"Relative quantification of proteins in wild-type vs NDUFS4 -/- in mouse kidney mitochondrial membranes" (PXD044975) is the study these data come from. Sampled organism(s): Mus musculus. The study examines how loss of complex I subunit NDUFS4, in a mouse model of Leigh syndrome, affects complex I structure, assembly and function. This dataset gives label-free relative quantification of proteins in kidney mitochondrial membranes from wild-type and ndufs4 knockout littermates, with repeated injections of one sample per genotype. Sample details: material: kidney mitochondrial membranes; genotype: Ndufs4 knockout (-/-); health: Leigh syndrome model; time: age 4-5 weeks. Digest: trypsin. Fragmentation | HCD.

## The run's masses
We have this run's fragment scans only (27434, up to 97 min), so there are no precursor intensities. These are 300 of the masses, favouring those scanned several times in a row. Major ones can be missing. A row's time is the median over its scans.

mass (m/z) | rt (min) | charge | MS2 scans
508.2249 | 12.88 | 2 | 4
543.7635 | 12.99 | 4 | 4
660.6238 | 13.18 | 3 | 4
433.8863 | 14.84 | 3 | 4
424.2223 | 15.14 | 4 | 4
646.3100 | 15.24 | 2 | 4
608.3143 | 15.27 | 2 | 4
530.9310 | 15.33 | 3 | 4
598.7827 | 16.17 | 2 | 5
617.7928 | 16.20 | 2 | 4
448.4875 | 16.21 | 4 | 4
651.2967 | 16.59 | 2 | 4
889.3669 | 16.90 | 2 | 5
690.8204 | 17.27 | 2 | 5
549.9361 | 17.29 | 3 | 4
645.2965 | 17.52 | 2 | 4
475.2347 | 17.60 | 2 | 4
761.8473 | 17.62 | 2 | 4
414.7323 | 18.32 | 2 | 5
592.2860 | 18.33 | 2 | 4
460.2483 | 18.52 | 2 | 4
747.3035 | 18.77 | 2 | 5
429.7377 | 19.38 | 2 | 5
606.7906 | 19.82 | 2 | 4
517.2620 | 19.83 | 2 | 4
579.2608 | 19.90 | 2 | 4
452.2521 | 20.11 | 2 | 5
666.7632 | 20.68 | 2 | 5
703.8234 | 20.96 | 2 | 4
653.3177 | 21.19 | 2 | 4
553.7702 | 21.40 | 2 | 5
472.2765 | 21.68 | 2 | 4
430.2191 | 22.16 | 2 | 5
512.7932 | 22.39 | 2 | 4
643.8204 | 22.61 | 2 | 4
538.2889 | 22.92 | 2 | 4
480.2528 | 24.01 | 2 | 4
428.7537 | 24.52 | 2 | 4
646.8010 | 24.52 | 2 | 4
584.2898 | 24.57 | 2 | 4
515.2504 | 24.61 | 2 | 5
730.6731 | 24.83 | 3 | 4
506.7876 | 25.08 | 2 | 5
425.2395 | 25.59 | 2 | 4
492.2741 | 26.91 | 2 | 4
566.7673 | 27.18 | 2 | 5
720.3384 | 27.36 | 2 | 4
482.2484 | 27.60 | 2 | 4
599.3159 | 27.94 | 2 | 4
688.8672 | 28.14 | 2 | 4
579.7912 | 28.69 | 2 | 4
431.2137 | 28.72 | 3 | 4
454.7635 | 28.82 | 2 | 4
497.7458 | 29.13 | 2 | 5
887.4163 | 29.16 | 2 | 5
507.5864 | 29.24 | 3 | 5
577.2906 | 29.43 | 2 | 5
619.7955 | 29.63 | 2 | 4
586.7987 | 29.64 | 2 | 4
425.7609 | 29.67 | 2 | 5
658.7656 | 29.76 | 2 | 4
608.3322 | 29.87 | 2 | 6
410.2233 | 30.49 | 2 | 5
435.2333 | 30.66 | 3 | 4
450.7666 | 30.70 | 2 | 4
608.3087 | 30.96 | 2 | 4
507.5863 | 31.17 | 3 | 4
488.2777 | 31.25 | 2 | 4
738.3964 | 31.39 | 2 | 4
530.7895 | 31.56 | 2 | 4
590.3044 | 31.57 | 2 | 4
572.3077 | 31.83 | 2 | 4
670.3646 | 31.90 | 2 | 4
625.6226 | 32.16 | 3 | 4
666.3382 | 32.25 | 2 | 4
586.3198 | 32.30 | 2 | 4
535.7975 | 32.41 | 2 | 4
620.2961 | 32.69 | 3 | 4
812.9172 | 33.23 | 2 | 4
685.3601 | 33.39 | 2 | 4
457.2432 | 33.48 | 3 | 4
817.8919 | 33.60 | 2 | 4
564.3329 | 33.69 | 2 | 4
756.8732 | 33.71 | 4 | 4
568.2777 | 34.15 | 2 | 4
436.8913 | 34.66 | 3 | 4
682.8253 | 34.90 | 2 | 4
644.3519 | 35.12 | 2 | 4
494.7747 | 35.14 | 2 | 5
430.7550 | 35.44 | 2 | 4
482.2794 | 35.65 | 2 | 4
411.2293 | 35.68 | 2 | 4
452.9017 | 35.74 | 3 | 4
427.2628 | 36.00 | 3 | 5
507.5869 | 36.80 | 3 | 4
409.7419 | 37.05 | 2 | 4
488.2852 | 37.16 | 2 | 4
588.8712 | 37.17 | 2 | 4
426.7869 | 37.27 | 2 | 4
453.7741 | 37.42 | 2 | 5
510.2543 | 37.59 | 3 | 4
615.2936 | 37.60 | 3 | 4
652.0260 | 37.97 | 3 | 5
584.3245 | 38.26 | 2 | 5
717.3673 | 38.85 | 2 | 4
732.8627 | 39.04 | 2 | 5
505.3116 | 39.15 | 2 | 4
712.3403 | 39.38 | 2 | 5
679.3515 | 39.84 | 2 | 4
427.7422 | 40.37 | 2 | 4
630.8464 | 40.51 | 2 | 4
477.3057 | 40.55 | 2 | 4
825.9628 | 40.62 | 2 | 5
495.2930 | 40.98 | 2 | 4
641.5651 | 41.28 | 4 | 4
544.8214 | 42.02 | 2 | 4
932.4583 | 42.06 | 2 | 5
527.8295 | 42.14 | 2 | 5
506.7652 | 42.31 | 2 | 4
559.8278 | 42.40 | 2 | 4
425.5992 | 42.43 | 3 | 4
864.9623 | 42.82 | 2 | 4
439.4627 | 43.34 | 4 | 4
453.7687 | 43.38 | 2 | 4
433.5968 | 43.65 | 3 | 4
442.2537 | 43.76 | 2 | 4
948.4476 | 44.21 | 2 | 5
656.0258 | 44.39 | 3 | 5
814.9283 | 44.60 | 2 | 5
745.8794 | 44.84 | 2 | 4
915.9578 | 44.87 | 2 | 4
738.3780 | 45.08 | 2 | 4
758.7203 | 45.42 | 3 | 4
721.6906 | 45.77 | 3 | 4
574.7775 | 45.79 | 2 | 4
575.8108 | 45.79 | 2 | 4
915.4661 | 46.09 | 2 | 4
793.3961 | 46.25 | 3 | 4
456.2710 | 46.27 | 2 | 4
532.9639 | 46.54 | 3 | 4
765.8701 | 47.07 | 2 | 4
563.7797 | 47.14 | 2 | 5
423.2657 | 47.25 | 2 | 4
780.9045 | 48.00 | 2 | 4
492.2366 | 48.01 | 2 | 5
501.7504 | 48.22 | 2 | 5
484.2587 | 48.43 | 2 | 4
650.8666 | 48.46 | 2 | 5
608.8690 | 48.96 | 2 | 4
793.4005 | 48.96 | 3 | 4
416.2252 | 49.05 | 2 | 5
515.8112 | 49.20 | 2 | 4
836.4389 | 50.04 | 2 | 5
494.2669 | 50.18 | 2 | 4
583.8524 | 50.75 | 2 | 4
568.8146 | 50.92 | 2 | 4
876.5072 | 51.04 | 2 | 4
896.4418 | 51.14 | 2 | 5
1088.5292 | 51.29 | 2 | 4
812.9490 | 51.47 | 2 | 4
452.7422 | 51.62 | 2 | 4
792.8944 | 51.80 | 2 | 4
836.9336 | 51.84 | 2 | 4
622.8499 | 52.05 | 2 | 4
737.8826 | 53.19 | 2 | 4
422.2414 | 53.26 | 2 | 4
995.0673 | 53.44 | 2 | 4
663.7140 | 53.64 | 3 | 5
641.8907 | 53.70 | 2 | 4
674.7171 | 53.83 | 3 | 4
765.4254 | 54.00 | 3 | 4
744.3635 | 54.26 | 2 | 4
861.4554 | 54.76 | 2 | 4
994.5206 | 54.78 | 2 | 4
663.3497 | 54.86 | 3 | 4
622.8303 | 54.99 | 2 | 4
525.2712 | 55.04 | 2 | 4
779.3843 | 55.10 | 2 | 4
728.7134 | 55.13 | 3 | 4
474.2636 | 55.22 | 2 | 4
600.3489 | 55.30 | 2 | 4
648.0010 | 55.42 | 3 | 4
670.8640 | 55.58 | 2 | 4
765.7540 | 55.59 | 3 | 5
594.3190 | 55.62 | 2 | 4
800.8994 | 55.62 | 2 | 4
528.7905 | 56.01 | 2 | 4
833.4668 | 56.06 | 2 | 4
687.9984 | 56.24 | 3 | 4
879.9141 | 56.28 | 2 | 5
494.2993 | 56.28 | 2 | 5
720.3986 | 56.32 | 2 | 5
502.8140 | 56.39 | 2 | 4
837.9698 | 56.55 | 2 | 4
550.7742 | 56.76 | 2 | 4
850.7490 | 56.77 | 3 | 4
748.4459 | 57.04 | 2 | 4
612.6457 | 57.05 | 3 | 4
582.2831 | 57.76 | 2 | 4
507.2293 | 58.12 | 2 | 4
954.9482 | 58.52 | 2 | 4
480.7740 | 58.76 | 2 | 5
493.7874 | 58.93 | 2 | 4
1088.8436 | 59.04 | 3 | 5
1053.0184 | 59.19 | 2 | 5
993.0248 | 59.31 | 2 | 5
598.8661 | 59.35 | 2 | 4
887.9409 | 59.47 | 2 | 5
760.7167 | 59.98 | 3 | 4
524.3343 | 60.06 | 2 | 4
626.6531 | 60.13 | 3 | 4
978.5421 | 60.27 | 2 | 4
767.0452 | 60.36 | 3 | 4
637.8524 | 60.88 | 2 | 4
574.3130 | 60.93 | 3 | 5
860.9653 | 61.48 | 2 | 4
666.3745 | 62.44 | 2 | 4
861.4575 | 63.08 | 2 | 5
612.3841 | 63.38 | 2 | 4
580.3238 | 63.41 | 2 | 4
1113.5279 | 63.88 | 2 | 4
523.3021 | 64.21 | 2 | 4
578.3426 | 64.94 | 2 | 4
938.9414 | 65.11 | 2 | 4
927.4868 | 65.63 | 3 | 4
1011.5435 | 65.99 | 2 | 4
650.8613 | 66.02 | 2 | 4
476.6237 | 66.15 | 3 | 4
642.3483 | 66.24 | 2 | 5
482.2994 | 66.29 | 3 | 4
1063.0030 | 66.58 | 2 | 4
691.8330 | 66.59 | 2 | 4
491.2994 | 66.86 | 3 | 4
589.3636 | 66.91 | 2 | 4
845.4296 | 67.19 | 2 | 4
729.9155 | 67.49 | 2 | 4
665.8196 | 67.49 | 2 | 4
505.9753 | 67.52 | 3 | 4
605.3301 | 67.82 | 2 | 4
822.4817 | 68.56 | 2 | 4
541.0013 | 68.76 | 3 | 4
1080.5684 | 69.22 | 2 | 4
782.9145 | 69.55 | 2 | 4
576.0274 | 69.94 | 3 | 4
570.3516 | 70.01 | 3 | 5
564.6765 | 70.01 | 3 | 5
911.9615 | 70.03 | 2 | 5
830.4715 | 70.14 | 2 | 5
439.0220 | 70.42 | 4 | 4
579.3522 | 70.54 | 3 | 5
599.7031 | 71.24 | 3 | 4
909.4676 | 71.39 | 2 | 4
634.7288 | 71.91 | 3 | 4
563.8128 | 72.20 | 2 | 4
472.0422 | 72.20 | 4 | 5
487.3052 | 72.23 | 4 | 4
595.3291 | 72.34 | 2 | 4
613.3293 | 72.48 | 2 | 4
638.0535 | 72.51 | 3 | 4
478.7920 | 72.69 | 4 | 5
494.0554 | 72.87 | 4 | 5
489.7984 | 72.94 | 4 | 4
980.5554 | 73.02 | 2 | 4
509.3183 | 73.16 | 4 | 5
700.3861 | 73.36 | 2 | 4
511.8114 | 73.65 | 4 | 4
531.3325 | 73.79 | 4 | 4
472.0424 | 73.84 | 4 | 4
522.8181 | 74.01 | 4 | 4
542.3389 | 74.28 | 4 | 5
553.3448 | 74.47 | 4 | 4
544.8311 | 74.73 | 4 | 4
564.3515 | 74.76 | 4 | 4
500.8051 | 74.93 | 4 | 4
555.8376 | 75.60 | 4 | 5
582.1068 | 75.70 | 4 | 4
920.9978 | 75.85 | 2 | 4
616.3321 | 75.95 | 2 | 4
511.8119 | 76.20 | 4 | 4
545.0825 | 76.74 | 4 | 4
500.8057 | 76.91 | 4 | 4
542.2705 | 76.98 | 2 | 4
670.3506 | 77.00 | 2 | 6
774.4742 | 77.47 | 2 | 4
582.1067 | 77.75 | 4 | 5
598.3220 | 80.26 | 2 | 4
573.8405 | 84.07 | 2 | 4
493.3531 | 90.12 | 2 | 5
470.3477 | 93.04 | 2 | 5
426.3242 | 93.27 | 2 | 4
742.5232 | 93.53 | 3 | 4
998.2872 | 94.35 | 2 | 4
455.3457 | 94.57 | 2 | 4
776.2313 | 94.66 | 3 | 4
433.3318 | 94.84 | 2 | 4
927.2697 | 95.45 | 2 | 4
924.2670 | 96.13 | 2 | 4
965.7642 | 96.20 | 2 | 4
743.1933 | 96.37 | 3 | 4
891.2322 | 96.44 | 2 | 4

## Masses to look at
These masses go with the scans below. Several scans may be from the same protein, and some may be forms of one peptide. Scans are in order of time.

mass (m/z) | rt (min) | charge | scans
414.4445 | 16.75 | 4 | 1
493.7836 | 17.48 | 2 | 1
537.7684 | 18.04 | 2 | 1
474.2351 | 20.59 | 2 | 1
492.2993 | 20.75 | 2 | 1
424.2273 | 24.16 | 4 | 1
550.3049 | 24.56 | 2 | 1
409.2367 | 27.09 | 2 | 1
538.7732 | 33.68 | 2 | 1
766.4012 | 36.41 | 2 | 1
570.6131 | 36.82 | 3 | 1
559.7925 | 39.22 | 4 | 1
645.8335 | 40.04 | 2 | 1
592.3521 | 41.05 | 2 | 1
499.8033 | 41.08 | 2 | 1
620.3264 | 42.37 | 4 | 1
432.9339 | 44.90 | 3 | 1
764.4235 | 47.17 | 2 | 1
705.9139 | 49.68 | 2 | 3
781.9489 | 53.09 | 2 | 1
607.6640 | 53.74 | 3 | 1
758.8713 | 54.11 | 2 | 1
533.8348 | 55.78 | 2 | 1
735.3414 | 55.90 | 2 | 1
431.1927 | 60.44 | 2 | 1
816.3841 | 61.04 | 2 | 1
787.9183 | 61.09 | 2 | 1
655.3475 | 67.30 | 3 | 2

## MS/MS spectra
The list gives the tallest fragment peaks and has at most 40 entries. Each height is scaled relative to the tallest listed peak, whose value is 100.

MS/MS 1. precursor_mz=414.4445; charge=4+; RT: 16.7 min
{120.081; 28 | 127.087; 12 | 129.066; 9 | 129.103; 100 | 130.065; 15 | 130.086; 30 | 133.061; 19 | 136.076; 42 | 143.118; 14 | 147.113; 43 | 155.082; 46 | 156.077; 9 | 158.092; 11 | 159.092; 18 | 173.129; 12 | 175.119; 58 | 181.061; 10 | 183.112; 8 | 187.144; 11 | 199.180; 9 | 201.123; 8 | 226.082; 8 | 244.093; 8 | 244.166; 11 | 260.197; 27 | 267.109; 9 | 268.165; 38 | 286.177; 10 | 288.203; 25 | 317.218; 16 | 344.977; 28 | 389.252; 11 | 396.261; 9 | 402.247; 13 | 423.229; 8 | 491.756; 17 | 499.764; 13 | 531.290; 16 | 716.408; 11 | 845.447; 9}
Fragment annotation: y(1) at 175.119; y(2) at 288.203; W immonium at 159.092; y(8)^2+ at 491.756; y(4) at 531.290; y(3) at 402.247; y(1)-17 at 158.092; y(6) at 716.408; y(7) at 845.447; y(7)^2+ at 423.229; b(2) at 244.093; b(2)-18 at 226.082
Top candidate: DQENWHEGKENIR
Posterior probability: 0.99
Competing matches: none in contention
From: Cytosol aminopeptidase (Lap3, Q9CPY7)

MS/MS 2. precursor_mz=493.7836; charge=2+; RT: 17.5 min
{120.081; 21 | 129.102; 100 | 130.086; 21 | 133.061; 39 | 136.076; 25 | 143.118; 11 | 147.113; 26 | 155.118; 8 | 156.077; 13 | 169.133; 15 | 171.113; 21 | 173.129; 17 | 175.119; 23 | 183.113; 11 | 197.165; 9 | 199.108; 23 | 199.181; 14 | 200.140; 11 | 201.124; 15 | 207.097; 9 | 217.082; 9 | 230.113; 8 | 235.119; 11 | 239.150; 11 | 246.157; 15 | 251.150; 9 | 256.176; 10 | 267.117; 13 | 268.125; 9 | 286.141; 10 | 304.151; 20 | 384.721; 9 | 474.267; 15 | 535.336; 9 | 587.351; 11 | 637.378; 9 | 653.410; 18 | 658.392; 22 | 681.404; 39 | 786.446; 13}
Fragment annotation: y(1) at 175.119; y(6) at 658.392; a(2) at 173.129; b(2) at 201.124; y(4) at 474.267; y(2) at 246.157; y(7) at 786.446; y(5) at 587.351; b(2)-18 at 183.113; y(7)-18^2+ at 384.721
Top candidate: VTQAIVEAR
Posterior probability: 0.99
Competing matches: none in contention
From: Cadherin-related family member 5 (Cdhr5, Q8VHF2)

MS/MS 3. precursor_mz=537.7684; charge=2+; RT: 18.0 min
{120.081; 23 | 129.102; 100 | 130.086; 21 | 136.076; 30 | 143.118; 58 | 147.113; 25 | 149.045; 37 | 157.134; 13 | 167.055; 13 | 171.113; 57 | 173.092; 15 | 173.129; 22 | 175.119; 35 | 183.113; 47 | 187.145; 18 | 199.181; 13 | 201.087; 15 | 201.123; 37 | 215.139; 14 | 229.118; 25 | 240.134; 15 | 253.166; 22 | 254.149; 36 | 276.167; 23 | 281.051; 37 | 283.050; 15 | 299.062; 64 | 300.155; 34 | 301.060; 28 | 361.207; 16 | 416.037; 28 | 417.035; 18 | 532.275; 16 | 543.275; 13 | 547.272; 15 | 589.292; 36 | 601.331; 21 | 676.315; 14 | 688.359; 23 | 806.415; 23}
Fragment annotation: a(2) at 143.118; b(2) at 171.113; b(3) at 300.155; y(3) at 361.207; y(5) at 547.272; y(6) at 676.315
Top candidate: VAEVEGEKVD
Posterior probability: 0.99
Competing matches: none in contention
From: Mitochondrial proton/calcium exchanger protein (Letm1, Q9Z2I0)

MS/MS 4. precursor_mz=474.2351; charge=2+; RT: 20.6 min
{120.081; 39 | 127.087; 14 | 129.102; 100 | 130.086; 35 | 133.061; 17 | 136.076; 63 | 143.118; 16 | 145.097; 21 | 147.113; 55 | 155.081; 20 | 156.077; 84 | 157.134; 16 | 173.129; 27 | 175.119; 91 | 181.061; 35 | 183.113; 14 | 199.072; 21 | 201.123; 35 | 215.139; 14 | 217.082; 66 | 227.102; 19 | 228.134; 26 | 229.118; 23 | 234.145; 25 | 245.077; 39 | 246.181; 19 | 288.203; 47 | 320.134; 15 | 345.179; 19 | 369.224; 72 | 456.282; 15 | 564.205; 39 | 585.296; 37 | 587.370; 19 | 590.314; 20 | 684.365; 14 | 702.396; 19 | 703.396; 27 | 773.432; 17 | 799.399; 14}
Fragment annotation: y(1)-18 at 129.102; a(2) at 217.082; y(1) at 147.113; b(2) at 245.077; y(1)-17 at 130.086; y(6) at 703.396; y(2) at 234.145; y(5) at 590.314; y(3)-18 at 345.179
Top candidate: DELNIESK
Posterior probability: 0.90
Competing matches: none in contention
From: Mitochondrial inner membrane m-AAA protease component paraplegin (Spg7, Q3ULF4)

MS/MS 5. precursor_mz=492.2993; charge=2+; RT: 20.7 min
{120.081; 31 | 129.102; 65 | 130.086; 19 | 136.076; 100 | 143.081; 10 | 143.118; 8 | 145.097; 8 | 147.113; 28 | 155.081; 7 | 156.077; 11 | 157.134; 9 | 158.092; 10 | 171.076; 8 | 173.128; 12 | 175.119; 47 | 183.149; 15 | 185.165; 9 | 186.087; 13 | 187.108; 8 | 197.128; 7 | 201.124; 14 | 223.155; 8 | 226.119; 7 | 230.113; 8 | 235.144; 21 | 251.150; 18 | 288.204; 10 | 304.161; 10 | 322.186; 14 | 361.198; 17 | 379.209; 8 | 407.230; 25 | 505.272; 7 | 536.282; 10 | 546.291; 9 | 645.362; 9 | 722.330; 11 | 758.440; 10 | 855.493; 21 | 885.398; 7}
Fragment annotation: y(1) at 175.119; y(7) at 855.493; y(1)-17 at 158.092; y(6) at 758.440; y(2) at 288.204; y(5) at 645.362
Top candidate: KPLEVELR
Posterior probability: 0.99
Competing matches: none in contention
From: Transmembrane emp24 domain-containing protein 10 (Tmed10, Q9D1D4)

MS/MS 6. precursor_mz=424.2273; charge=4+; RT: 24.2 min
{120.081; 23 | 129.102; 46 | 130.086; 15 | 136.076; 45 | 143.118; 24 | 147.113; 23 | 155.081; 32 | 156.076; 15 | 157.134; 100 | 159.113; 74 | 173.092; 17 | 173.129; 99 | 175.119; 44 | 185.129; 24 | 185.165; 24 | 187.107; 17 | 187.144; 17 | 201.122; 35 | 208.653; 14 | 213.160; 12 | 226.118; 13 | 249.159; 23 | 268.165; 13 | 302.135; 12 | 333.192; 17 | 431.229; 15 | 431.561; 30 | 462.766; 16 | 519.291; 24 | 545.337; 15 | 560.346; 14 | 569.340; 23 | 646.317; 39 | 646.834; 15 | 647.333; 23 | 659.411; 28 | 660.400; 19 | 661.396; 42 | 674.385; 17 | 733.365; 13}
Fragment annotation: y(1) at 175.119; y(10)-17^2+ iso1 at 647.333; a(2) at 173.092; y(5) at 674.385; y(7)^2+ at 462.766; y(10)-17^2+ at 646.834; y(4) at 545.337; y(3)^2+ at 208.653
Top candidate: EAAIQQEHLEELKR
Posterior probability: 0.85
Competing matches: none in contention
From: Mitochondrial proton/calcium exchanger protein (Letm1, Q9Z2I0)

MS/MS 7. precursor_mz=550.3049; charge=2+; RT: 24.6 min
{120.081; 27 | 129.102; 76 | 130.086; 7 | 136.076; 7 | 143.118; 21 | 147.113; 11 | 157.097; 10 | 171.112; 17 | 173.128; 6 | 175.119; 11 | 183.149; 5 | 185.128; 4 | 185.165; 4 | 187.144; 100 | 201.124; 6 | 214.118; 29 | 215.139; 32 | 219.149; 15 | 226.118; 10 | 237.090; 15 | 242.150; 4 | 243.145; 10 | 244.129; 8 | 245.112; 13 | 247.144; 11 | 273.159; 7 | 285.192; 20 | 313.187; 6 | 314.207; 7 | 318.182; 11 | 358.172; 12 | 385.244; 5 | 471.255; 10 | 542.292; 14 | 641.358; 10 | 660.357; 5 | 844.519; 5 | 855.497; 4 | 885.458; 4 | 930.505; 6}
Fragment annotation: a(2) at 187.144; b(2) at 215.139; y(2) at 245.112; internal-NKD at 358.172; internal-INKD at 471.255; b(3) at 314.207; b(4) at 385.244; b(8) at 855.497; y(8) at 885.458
Top candidate: TIVAINKDPE
Posterior probability: 0.45
Competing matches: none in contention
From: Electron transfer flavoprotein subunit alpha, mitochondrial (Etfa, Q99LC5), if the peptide is right

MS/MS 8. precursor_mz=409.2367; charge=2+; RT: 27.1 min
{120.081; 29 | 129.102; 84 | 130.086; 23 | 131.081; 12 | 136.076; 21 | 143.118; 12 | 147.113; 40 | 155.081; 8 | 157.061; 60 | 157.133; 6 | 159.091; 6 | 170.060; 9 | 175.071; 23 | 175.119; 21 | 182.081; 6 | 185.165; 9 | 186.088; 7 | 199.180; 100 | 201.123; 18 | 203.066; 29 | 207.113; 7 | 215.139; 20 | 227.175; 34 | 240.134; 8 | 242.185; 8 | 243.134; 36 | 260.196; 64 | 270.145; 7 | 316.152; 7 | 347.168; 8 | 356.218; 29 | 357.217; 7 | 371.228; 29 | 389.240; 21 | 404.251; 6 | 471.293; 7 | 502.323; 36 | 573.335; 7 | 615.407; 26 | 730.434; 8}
Fragment annotation: y(1)-18 at 129.102; y(2) at 260.196; y(1) at 147.113; y(4) at 502.323; b(2) at 203.066; internal-IIE at 356.218; y(3)-18 at 371.228; y(5) at 615.407; a(2) at 175.071; y(1)-17 at 130.086; y(3) at 389.240; y(2)-18 at 242.185; y(6) at 730.434; b(3) at 316.152
Top candidate: SDIIEIK
Posterior probability: 0.99
Competing matches: none in contention
From: Electron transfer flavoprotein subunit alpha, mitochondrial (Etfa, Q99LC5)

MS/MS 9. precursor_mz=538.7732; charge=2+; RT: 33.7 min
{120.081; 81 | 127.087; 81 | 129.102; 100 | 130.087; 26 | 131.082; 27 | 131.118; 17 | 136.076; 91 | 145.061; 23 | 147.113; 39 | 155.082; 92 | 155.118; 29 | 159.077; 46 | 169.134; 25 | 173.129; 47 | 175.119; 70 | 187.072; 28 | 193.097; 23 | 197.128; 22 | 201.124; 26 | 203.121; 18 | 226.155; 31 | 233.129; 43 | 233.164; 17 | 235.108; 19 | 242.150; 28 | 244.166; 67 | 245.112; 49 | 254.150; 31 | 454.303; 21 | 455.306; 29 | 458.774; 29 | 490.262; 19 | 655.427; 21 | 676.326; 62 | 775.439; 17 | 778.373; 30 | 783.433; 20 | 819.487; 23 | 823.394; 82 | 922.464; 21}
Fragment annotation: b(2) at 155.082; y(7) at 823.394; F immonium at 120.081; a(2) at 127.087; y(1) at 175.119; y(6) at 676.326; b(3) at 254.150; a(3) at 226.155; y(8) at 922.464; y(4) at 490.262
Top candidate: GPVFGELSDR
Posterior probability: 0.99
Competing matches: none in contention
From: Organic anion transporter 3 (Slc22a8, O88909)

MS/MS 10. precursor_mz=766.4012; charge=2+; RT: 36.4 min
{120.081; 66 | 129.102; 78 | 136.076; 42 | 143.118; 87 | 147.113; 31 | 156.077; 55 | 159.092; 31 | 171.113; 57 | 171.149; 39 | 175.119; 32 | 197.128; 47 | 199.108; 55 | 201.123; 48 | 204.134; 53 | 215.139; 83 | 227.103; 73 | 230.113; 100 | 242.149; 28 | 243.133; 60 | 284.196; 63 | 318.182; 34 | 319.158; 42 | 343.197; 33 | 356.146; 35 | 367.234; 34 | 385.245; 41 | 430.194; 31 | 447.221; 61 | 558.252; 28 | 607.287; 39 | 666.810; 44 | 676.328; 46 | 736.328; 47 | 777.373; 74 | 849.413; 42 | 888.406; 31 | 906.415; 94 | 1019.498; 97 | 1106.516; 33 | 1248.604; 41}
Fragment annotation: internal-TQ at 230.113; y(9) at 1019.498; y(8) at 906.415; a(2) at 143.118; internal-IT at 215.139; y(1)-18 at 129.102; y(7) at 777.373; b(3) at 284.196; y(4) at 447.221; internal-LE at 243.133; b(2) at 171.113; y(2) at 204.134; internal-IT-18 at 197.128; y(6) at 676.328; y(3) at 319.158; b(4) at 385.245; y(11) at 1248.604; b(4)-18 at 367.234; internal-ITQ at 343.197; y(4)-17 at 430.194; y(8)-18 at 888.406; y(1) at 147.113; y(5)-17 at 558.252; internal-QL at 242.149
Top candidate: GLITQLETTQQDGK
Posterior probability: 0.99
Competing matches: none in contention
From: Mitochondrial proton/calcium exchanger protein (Letm1, Q9Z2I0)

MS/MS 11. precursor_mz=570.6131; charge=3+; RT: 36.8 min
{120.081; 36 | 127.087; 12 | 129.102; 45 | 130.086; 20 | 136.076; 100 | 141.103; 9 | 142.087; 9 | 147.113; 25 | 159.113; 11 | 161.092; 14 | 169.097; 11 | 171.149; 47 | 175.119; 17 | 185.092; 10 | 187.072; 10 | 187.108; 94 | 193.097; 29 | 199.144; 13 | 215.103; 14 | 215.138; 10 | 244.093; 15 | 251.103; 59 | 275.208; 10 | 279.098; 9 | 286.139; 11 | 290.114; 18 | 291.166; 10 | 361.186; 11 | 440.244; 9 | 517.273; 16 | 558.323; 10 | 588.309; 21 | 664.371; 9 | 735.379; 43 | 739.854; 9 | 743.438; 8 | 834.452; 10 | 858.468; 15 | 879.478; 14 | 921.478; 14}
Fragment annotation: Y immonium at 136.076; a(2) at 187.108; y(1)-18 at 129.102; y(1) at 147.113; y(1)-17 at 130.086; b(2) at 215.103; y(2) at 275.208; y(12)-17^2+ at 739.854
Top candidate: DVQDYSEDLQEIKK
Posterior probability: 0.60
Competing matches: none in contention
From: Mitochondrial proton/calcium exchanger protein (Letm1, Q9Z2I0), if the peptide is right

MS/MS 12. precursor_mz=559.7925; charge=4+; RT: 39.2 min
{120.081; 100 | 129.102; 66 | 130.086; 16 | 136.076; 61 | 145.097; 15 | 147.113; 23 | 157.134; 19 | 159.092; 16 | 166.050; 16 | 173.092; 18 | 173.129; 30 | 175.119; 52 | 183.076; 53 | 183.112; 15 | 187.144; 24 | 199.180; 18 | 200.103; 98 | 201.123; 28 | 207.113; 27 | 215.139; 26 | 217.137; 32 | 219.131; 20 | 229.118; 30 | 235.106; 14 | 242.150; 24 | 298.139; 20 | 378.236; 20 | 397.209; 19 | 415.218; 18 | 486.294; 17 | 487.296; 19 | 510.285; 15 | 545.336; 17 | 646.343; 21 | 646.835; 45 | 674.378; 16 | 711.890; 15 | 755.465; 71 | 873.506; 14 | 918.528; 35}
Relative to scan 6, the neutral mass is about 542.26 Da heavier. Recurring here: scan 6's y(1), y(4) and y(5).
Fragment annotation: y(1) at 175.119; y(10)-17^2+ at 646.835; y(10)-18^2+ at 646.343; b(4)-17 at 397.209; b(2) at 173.092; y(4) at 545.336; y(5) at 674.378; y(11)^2+ at 711.890; a(2) at 145.097
Top candidate: ATLQEEAAIQQEHLEELKR
Posterior probability: 0.75
Competing matches: none in contention
From: Mitochondrial proton/calcium exchanger protein (Letm1, Q9Z2I0), if the peptide is right

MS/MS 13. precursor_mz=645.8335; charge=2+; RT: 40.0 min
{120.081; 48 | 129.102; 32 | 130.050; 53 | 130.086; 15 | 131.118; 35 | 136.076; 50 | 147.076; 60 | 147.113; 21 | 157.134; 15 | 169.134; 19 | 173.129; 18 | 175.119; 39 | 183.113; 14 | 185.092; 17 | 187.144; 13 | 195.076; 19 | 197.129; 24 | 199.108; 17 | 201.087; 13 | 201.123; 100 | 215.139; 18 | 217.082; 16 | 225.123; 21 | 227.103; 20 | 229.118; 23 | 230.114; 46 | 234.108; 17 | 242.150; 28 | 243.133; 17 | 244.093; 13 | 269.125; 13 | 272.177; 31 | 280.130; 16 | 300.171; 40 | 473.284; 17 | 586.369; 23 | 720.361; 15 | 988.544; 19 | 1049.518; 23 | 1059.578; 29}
Fragment annotation: y(1)-18 at 129.102; b(2) at 242.150; y(9) at 1049.518; y(1) at 147.113; b(2)-17 at 225.123; y(1)-17 at 130.086; y(6) at 720.361
Top candidate: LQDTIEEMALK
Posterior probability: 0.65
Competing matches: none in contention
From: Mitochondrial proton/calcium exchanger protein (Letm1, Q9Z2I0), if the peptide is right

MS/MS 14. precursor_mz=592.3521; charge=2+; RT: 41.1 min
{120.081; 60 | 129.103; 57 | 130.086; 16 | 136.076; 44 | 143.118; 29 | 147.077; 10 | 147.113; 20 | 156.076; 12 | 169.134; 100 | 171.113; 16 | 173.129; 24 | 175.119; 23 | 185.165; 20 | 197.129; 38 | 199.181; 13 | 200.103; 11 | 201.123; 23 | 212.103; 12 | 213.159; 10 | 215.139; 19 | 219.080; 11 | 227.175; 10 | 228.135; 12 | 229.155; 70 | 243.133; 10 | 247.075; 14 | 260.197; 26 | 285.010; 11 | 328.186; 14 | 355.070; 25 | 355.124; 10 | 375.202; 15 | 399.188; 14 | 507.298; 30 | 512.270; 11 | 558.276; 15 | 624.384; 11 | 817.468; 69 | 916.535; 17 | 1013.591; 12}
Fragment annotation: y(7) at 817.468; y(1)-18 at 129.103; y(9)^2+ at 507.298; a(2) at 143.118; y(2) at 260.197; y(1) at 147.113; y(8) at 916.535; y(1)-17 at 130.086; b(2) at 171.113; internal-PVSD at 399.188; y(9) at 1013.591; internal-PVSDI at 512.270
Top candidate: VAPVSDIIEIK
Posterior probability: 0.99
Competing matches: none in contention
From: Electron transfer flavoprotein subunit alpha, mitochondrial (Etfa, Q99LC5)

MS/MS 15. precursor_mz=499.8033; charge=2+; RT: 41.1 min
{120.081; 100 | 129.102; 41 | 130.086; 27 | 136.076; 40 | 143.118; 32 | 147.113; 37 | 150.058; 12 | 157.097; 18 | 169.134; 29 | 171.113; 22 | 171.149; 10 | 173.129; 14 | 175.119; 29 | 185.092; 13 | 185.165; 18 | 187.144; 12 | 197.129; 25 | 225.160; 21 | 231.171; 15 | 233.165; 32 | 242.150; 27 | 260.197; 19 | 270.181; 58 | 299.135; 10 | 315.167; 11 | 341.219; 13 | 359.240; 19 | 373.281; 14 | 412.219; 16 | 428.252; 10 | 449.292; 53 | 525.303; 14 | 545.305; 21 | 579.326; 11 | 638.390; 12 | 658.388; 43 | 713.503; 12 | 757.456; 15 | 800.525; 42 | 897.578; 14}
Fragment annotation: y(6) at 658.388; y(1) at 175.119; b(3) at 242.150; y(5) at 545.305; y(3) at 359.240; y(7) at 757.456; b(4) at 341.219
Top candidate: AGLVLADALR
Posterior probability: 0.99
Competing matches: none in contention
From: Hydroxyacid-oxoacid transhydrogenase, mitochondrial (Adhfe1, Q8R0N6)

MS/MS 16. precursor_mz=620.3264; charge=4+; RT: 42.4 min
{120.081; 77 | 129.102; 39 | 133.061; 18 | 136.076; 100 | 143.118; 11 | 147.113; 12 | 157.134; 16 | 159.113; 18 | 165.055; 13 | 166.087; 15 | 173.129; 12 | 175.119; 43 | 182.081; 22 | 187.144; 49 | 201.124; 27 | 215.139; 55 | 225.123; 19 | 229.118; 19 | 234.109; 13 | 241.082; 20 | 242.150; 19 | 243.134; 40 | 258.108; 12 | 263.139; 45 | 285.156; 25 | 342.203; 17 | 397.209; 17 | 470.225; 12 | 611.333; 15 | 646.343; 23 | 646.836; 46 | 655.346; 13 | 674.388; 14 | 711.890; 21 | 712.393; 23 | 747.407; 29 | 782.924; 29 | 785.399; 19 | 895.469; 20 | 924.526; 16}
Fragment annotation: a(2) at 215.139; y(10)-17^2+ at 646.836; y(1) at 175.119; b(2) at 243.134; y(12)^2+ at 747.407; y(13)^2+ at 782.924; y(11)^2+ iso1 at 712.393; y(10)-18^2+ at 646.343; y(11)^2+ at 711.890; b(7) at 785.399; b(2)-18 at 225.123; b(4)-18 at 397.209; y(7) at 924.526; y(5) at 674.388; y(10)^2+ at 655.346
Top candidate: LEATLQEEAAIQQEHLEELKR
Posterior probability: 0.90
Competing matches: none in contention
From: Mitochondrial proton/calcium exchanger protein (Letm1, Q9Z2I0)

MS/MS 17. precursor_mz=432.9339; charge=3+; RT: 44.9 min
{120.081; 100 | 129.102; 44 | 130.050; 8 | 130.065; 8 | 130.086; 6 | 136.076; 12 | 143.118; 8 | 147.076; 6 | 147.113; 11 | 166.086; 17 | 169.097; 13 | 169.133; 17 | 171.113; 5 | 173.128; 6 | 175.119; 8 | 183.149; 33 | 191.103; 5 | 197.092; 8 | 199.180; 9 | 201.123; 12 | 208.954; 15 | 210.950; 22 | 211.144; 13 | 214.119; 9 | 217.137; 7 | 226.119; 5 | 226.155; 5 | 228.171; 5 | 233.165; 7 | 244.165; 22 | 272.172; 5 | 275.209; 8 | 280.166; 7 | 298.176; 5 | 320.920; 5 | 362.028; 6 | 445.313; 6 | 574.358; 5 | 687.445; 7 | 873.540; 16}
Fragment annotation: y(1)-18 at 129.102; y(8) at 873.540; y(1) at 147.113; b(2) at 214.119; b(2)-17 at 197.092; y(2) at 275.209; y(6) at 687.445; y(4) at 445.313; y(1)-17 at 130.086; y(5) at 574.358
Top candidate: VNPLSVLEAVKK
Posterior probability: 0.90
Competing matches: none in contention
From: Peroxiredoxin-like 2A (Prxl2a, Q9CYH2)

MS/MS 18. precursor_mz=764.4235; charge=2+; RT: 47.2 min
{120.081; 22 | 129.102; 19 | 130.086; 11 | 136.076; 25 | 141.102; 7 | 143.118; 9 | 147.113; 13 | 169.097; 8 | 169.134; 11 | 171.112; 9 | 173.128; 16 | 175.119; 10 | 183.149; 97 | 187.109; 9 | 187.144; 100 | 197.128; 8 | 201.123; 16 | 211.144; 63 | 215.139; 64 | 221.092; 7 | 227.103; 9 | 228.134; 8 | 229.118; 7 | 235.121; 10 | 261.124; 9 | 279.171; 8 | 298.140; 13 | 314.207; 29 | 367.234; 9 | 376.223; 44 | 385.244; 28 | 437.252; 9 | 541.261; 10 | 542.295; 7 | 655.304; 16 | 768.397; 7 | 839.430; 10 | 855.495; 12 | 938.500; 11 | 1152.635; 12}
Fragment annotation: a(2) at 187.144; internal-PI-28 at 183.149; b(2) at 215.139; internal-PI at 211.144; y(3) at 376.223; b(3) at 314.207; b(4) at 385.244; F immonium at 120.081; internal-PEA at 298.140; b(8) at 855.495; b(11) at 1152.635; internal-VA-28 at 143.118; internal-VA at 171.112; internal-PE at 227.103; b(4)-18 at 367.234; internal-AP at 169.097; b(2)-18 at 197.128; y(2) at 279.171; internal-IN at 228.134; internal-AP-28 at 141.102
Top candidate: TIVAINKDPEAPIF
Posterior probability: 0.85
Competing matches: none in contention
From: Electron transfer flavoprotein subunit alpha, mitochondrial (Etfa, Q99LC5)

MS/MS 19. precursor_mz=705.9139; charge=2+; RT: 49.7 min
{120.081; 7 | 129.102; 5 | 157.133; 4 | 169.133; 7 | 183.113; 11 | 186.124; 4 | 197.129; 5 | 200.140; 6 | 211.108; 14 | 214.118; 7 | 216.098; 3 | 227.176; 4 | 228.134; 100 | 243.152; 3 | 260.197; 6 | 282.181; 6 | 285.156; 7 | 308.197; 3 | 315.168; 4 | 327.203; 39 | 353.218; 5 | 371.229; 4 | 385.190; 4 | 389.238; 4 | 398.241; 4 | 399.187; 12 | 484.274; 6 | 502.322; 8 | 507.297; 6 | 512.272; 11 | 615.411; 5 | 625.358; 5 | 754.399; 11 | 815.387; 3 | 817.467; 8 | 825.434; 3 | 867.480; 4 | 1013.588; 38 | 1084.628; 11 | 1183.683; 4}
Against scan 14, this peptide measures about 227.12 Da heavier. Shared peaks include scan 14's y(2), y(7), y(9) and y(9)^2+. Shifted by that mass: scan 14's b(2) to 398.241 (b(4) here).
Fragment annotation: b(2) at 228.134; b(3) at 327.203; y(9) at 1013.588; b(2)-17 at 211.108; internal-PVSD at 399.187; y(10) at 1084.628; internal-PVSDI at 512.272; y(7) at 817.467; y(4) at 502.322; internal-NVA at 285.156; internal-PV-28 at 169.133; internal-NV at 214.118; y(2) at 260.197; a(2) at 200.140; y(9)^2+ at 507.297; y(1)-18 at 129.102; internal-PVSDII at 625.358; internal-PV at 197.129; y(5) at 615.411; internal-NV-28 at 186.124; y(3)-18 at 371.229; y(11) at 1183.683; b(4) at 398.241; y(3) at 389.238; internal-II at 227.176
Top candidate: LNVAPVSDIIEIK
Posterior probability: 0.99
Competing matches: none in contention
From: Electron transfer flavoprotein subunit alpha, mitochondrial (Etfa, Q99LC5)

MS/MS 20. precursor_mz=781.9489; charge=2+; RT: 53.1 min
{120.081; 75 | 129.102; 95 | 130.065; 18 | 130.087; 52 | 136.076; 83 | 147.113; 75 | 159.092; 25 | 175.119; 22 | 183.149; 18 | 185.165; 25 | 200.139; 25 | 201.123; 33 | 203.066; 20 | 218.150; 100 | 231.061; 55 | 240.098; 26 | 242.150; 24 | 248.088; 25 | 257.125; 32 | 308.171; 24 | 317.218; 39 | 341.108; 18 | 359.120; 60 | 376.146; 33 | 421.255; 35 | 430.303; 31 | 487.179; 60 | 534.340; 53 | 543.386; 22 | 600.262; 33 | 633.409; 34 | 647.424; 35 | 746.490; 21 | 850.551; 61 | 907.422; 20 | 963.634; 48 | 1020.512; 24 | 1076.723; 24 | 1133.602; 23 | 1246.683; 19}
Fragment annotation: y(2) at 218.150; y(1)-18 at 129.102; y(1) at 147.113; y(8) at 850.551; b(3) at 359.120; b(4) at 487.179; b(2) at 231.061; y(1)-17 at 130.087; y(9) at 963.634; y(3) at 317.218; internal-LLGH at 421.255; y(2)-17 at 201.123; b(5) at 600.262; internal-QQ at 257.125; y(4) at 430.303; y(2)-18 at 200.139; internal-LGH at 308.171; b(9) at 1020.512; y(10) at 1076.723; internal-QL at 242.150; b(10) at 1133.602; y(5) at 543.386; b(8) at 907.422; a(2) at 203.066; b(11) at 1246.683; b(3)-18 at 341.108
Top candidate: DDQQLLGHLLLVAK
Posterior probability: 0.99
Competing matches: none in contention
From: Adenosine 5'-monophosphoramidase HINT2 (Hint2, Q9D0S9)

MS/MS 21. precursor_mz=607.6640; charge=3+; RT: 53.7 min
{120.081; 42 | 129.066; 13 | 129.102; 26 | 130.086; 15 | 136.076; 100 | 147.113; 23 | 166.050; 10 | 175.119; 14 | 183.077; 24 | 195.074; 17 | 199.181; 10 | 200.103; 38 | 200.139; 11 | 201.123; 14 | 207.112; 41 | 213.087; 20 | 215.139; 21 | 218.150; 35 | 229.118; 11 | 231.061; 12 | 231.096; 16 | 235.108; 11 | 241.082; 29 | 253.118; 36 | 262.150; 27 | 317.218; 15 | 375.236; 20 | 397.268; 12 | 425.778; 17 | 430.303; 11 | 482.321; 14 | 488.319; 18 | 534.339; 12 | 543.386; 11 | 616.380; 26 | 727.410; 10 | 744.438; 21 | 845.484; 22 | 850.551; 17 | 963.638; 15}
Relative to scan 20, this peptide measures about 258.09 Da heavier. The peaks in common include that scan's y(1), y(2), y(3), y(4), y(5), y(8) and y(9).
Fragment annotation: y(2) at 218.150; b(2)-18 at 241.082; y(1)-18 at 129.102; y(1) at 147.113; y(8) at 850.551; y(8)^2+ at 425.778; a(2) at 231.096; y(3) at 317.218; y(1)-17 at 130.086; y(9) at 963.638; y(9)^2+ at 482.321; y(2)-17 at 201.123; y(7)^2+ at 397.268; y(2)-18 at 200.139; y(4) at 430.303; y(5) at 543.386
Top candidate: EEDDQQLLGHLLLVAK
Posterior probability: 0.99
Competing matches: none in contention
From: Adenosine 5'-monophosphoramidase HINT2 (Hint2, Q9D0S9)

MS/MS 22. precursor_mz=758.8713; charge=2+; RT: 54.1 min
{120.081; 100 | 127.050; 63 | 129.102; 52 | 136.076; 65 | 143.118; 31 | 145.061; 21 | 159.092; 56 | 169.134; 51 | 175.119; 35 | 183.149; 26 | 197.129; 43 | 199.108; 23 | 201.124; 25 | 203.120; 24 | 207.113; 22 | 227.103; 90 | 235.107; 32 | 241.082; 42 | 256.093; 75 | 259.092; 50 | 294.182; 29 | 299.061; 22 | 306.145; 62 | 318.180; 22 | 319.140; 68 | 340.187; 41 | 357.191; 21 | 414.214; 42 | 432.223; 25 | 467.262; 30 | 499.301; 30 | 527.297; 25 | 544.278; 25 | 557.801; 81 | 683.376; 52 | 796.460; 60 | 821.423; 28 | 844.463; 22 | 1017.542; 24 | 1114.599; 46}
Fragment annotation: F immonium at 120.081; y(9)^2+ at 557.801; b(3)-18 at 256.093; y(2) at 319.140; Y immonium at 136.076; b(2)-18 at 127.050; internal-PPVFLE at 683.376; y(9) at 1114.599; y(3)-18 at 414.214; internal-PPV at 294.182; y(6) at 821.423; y(3) at 432.223; y(8) at 1017.542; b(2) at 145.061
Top candidate: GSEEPPVFLEIHY
Posterior probability: 0.99
Competing matches: none in contention
From: Cytosol aminopeptidase (Lap3, Q9CPY7)

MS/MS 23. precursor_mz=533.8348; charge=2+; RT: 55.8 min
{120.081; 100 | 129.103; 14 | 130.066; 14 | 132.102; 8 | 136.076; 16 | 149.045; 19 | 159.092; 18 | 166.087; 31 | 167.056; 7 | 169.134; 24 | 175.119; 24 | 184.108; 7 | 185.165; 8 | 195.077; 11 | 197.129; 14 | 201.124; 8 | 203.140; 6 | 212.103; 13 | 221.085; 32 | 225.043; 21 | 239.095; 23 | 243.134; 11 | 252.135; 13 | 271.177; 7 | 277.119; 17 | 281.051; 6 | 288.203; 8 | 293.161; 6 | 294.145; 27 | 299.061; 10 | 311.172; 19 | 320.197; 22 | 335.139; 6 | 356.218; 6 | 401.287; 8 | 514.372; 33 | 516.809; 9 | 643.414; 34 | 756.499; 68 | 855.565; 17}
Fragment annotation: y(6) at 756.499; y(5) at 643.414; y(4) at 514.372; b(3)-17 at 294.145; y(1) at 175.119; b(3) at 311.172; y(7) at 855.565; b(2) at 212.103; b(2)-17 at 195.077; y(3) at 401.287; y(2) at 288.203; a(2) at 184.108; y(2)-17 at 271.177; b(3)-18 at 293.161; internal-LEL at 356.218
Top candidate: NPVLELLLR
Posterior probability: 0.99
Competing matches: none in contention
From: Phenylalanine--tRNA ligase alpha subunit (Farsa, Q8C0C7)

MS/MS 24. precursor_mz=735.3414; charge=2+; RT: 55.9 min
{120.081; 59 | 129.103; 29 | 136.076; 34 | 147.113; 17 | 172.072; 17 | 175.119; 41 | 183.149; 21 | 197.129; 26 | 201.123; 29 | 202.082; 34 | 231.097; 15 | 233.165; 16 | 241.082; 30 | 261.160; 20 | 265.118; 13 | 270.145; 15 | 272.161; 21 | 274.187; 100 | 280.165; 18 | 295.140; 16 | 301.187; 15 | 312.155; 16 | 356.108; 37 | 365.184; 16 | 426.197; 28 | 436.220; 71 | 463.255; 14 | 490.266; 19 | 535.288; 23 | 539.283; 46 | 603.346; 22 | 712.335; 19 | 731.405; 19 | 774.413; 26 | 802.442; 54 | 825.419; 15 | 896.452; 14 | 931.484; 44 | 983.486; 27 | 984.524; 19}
Fragment annotation: y(4) at 436.220; F immonium at 120.081; b(3)-18 at 356.108; b(2)-18 at 241.082; y(1)-18 at 129.103; y(9) at 983.486; internal-LSA at 272.161; y(6) at 712.335; y(1) at 147.113; y(3) at 365.184; a(2) at 231.097; y(7) at 825.419; y(8) at 896.452
Top candidate: EEDLSALFEASMK
Posterior probability: 0.90
Competing matches: none in contention
From: Hydroxyacid-oxoacid transhydrogenase, mitochondrial (Adhfe1, Q8R0N6)

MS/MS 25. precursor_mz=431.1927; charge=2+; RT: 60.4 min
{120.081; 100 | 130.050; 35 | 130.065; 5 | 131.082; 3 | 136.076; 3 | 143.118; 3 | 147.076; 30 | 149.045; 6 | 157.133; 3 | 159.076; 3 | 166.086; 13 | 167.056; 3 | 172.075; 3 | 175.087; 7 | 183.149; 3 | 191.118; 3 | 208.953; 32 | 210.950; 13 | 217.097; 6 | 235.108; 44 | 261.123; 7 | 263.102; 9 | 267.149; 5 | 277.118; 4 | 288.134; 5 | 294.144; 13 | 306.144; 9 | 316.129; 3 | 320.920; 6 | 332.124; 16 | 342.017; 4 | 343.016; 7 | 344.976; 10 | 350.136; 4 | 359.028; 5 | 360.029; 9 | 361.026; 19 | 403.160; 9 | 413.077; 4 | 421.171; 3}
Fragment annotation: F immonium at 120.081; a(2) at 235.108; y(1)-17 at 130.050; y(1) at 147.076; b(3)-18 at 332.124; y(2) at 294.144; b(4)-18 at 403.160; b(2) at 263.102; internal-FSA at 306.144; internal-FSA-18 at 288.134; y(2)-17 at 277.118; b(3) at 350.136; internal-SA at 159.076; b(4) at 421.171; internal-SA-28 at 131.082
Top candidate: DFSAFFQ
Posterior probability: 0.95
Competing matches: none in contention
From: Mitochondrial proton/calcium exchanger protein (Letm1, Q9Z2I0)

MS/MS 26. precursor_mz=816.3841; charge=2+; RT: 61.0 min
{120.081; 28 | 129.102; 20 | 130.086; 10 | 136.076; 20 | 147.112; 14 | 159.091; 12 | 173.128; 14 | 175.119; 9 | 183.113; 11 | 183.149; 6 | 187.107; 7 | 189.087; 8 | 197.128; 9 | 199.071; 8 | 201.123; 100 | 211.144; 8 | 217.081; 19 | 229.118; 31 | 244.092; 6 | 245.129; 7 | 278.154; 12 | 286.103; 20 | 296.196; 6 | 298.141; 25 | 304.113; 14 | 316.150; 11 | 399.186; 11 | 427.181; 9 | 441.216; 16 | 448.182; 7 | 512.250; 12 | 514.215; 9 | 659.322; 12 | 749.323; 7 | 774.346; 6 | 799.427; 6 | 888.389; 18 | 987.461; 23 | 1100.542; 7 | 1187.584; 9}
Fragment annotation: a(2) at 201.123; b(2) at 229.118; F immonium at 120.081; b(3)-18 at 298.141; y(8) at 987.461; Y immonium at 136.076; y(1)-18 at 129.102; internal-SES-18 at 286.103; internal-SE at 217.081; y(7) at 888.389; y(3) at 441.216; y(1) at 147.112; internal-SES at 304.113; y(5) at 659.322; y(4) at 512.250; y(2) at 278.154; b(3) at 316.150; y(1)-17 at 130.086; b(5)-18 at 514.215; y(10) at 1187.584; b(4)-18 at 427.181; internal-SE-18 at 199.071; internal-SE-28 at 189.087; y(9) at 1100.542; internal-NDFA at 448.182; y(6) at 774.346
Top candidate: DLSESIVNDFAYMK
Posterior probability: 0.99
Competing matches: none in contention
From: Transmembrane emp24 domain-containing protein 10 (Tmed10, Q9D1D4)

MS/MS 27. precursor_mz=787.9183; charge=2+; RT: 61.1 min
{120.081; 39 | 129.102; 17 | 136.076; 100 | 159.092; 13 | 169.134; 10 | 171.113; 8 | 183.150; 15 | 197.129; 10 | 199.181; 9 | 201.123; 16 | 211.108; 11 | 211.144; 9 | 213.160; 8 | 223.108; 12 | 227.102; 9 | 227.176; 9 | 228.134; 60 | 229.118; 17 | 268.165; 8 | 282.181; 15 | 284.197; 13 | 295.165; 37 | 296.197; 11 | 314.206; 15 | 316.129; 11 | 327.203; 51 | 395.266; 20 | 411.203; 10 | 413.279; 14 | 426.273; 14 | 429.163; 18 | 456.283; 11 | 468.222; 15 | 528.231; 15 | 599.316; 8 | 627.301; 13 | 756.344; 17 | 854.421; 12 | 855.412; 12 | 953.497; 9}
Fragment annotation: Y immonium at 136.076; b(2) at 228.134; b(3) at 327.203; y(2) at 295.165; internal-PESD at 429.163; internal-VE at 229.118; internal-VE-28 at 201.123; internal-PESDV at 528.231; b(4) at 426.273; internal-PESDVV at 627.301; b(8) at 854.421; internal-VVP at 296.197; b(2)-17 at 211.108; internal-VP at 197.129; internal-VP-28 at 169.134; b(9) at 953.497; internal-PE at 227.102
Top candidate: VQVVPESDVVEVYL
Posterior probability: 0.85
Competing matches: none in contention
From: Mitochondrial inner membrane m-AAA protease component paraplegin (Spg7, Q3ULF4)

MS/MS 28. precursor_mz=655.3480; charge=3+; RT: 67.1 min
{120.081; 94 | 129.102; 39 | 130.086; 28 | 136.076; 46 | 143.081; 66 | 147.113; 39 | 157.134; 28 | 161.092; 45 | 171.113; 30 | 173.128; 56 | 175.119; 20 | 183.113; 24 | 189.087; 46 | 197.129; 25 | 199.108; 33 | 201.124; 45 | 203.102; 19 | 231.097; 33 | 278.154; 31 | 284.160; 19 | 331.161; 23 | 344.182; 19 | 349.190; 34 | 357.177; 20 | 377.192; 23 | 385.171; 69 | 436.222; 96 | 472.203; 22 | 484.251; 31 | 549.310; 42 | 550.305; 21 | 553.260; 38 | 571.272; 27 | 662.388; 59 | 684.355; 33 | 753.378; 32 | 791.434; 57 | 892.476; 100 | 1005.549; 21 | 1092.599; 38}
Fragment annotation: y(8) at 892.476; y(4) at 436.222; internal-PTGE at 385.171; y(6) at 662.388; y(7) at 791.434; internal-IS-28 at 173.128; b(2) at 189.087; internal-IS at 201.124; a(2) at 161.092; y(5) at 549.310; y(1) at 147.113; y(1)-18 at 129.102; y(10) at 1092.599; y(3) at 349.190; internal-TP at 199.108; internal-TE at 231.097; y(2) at 278.154; internal-TP-28 at 171.113; y(1)-17 at 130.086; internal-PTGESV at 571.272; internal-IS-18 at 183.113; internal-PTGES at 472.203; internal-TPTG at 357.177; internal-ITE at 344.182; internal-TE-28 at 203.102
Top candidate: STPTGESVISITELISAMK
Posterior probability: 0.99
Competing matches: none in contention
From: Mitochondrial proton/calcium exchanger protein (Letm1, Q9Z2I0)

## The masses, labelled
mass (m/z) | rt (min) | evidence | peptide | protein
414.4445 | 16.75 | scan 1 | DQENWHEGKENIR | Lap3
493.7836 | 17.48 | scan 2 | VTQAIVEAR | Cdhr5
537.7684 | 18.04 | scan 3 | VAEVEGEKVD | Letm1
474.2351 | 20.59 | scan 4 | DELNIESK | Spg7
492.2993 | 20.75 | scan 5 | KPLEVELR | Tmed10
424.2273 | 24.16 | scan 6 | EAAIQQEHLEELKR | Letm1
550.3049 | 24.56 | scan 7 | TIVAINKDPE (only a guess) | Etfa, if the peptide is right
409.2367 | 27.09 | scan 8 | SDIIEIK | Etfa
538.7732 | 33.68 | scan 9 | GPVFGELSDR | Slc22a8
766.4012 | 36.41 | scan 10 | GLITQLETTQQDGK | Letm1
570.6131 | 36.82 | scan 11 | DVQDYSEDLQEIKK (uncertain) | Letm1, if the peptide is right
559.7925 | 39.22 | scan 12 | ATLQEEAAIQQEHLEELKR (uncertain) | Letm1, if the peptide is right
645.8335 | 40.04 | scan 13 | LQDTIEEMALK (uncertain) | Letm1, if the peptide is right
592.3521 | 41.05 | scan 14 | VAPVSDIIEIK | Etfa
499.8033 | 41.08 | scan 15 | AGLVLADALR | Adhfe1
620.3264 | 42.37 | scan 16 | LEATLQEEAAIQQEHLEELKR | Letm1
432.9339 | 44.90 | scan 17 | VNPLSVLEAVKK | Prxl2a
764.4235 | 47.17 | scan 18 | TIVAINKDPEAPIF | Etfa
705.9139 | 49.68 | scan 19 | LNVAPVSDIIEIK | Etfa
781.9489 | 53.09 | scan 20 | DDQQLLGHLLLVAK | Hint2
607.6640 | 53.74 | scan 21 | EEDDQQLLGHLLLVAK | Hint2
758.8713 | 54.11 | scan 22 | GSEEPPVFLEIHY | Lap3
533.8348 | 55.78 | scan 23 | NPVLELLLR | Farsa
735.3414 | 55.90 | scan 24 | EEDLSALFEASMK | Adhfe1
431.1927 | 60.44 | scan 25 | DFSAFFQ | Letm1
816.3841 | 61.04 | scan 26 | DLSESIVNDFAYMK | Tmed10
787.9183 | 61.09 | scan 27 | VQVVPESDVVEVYL | Spg7
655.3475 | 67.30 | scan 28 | STPTGESVISITELISAMK | Letm1

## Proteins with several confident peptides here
- Scans 1 and 22: 2 peptides of Cytosol aminopeptidase (Lap3, Q9CPY7). These scans cover residues 110-122 and 254-266 of its 519 residues.
- Scans 3, 6, 10, 16, 25 and 28: 6 peptides of Mitochondrial proton/calcium exchanger protein (Letm1, Q9Z2I0). These scans cover residues 284-290, 451-460, 465-485, 620-633 and 639-657 of its 738 residues. Scans 11, 12 and 13 may belong here too.
- Scans 4 and 27: 2 peptides of Mitochondrial inner membrane m-AAA protease component paraplegin (Spg7, Q3ULF4). These scans cover residues 183-196 and 231-238 of its 781 residues.
- Scans 5 and 26: 2 peptides of Transmembrane emp24 domain-containing protein 10 (Tmed10, Q9D1D4). These scans cover residues 145-152 and 156-169 of its 219 residues.
- Scans 8, 14, 18 and 19: 4 peptides of Electron transfer flavoprotein subunit alpha, mitochondrial (Etfa, Q99LC5). These scans cover residues 127-139 and 295-308 of its 333 residues. Scan 7 may belong here too.
- Scans 15 and 24: 2 peptides of Hydroxyacid-oxoacid transhydrogenase, mitochondrial (Adhfe1, Q8R0N6). These scans cover residues 397-406 and 451-463 of its 465 residues.
- Scans 20 and 21: 2 peptides of Adenosine 5'-monophosphoramidase HINT2 (Hint2, Q9D0S9). These scans cover residues 104-119 of its 163 residues.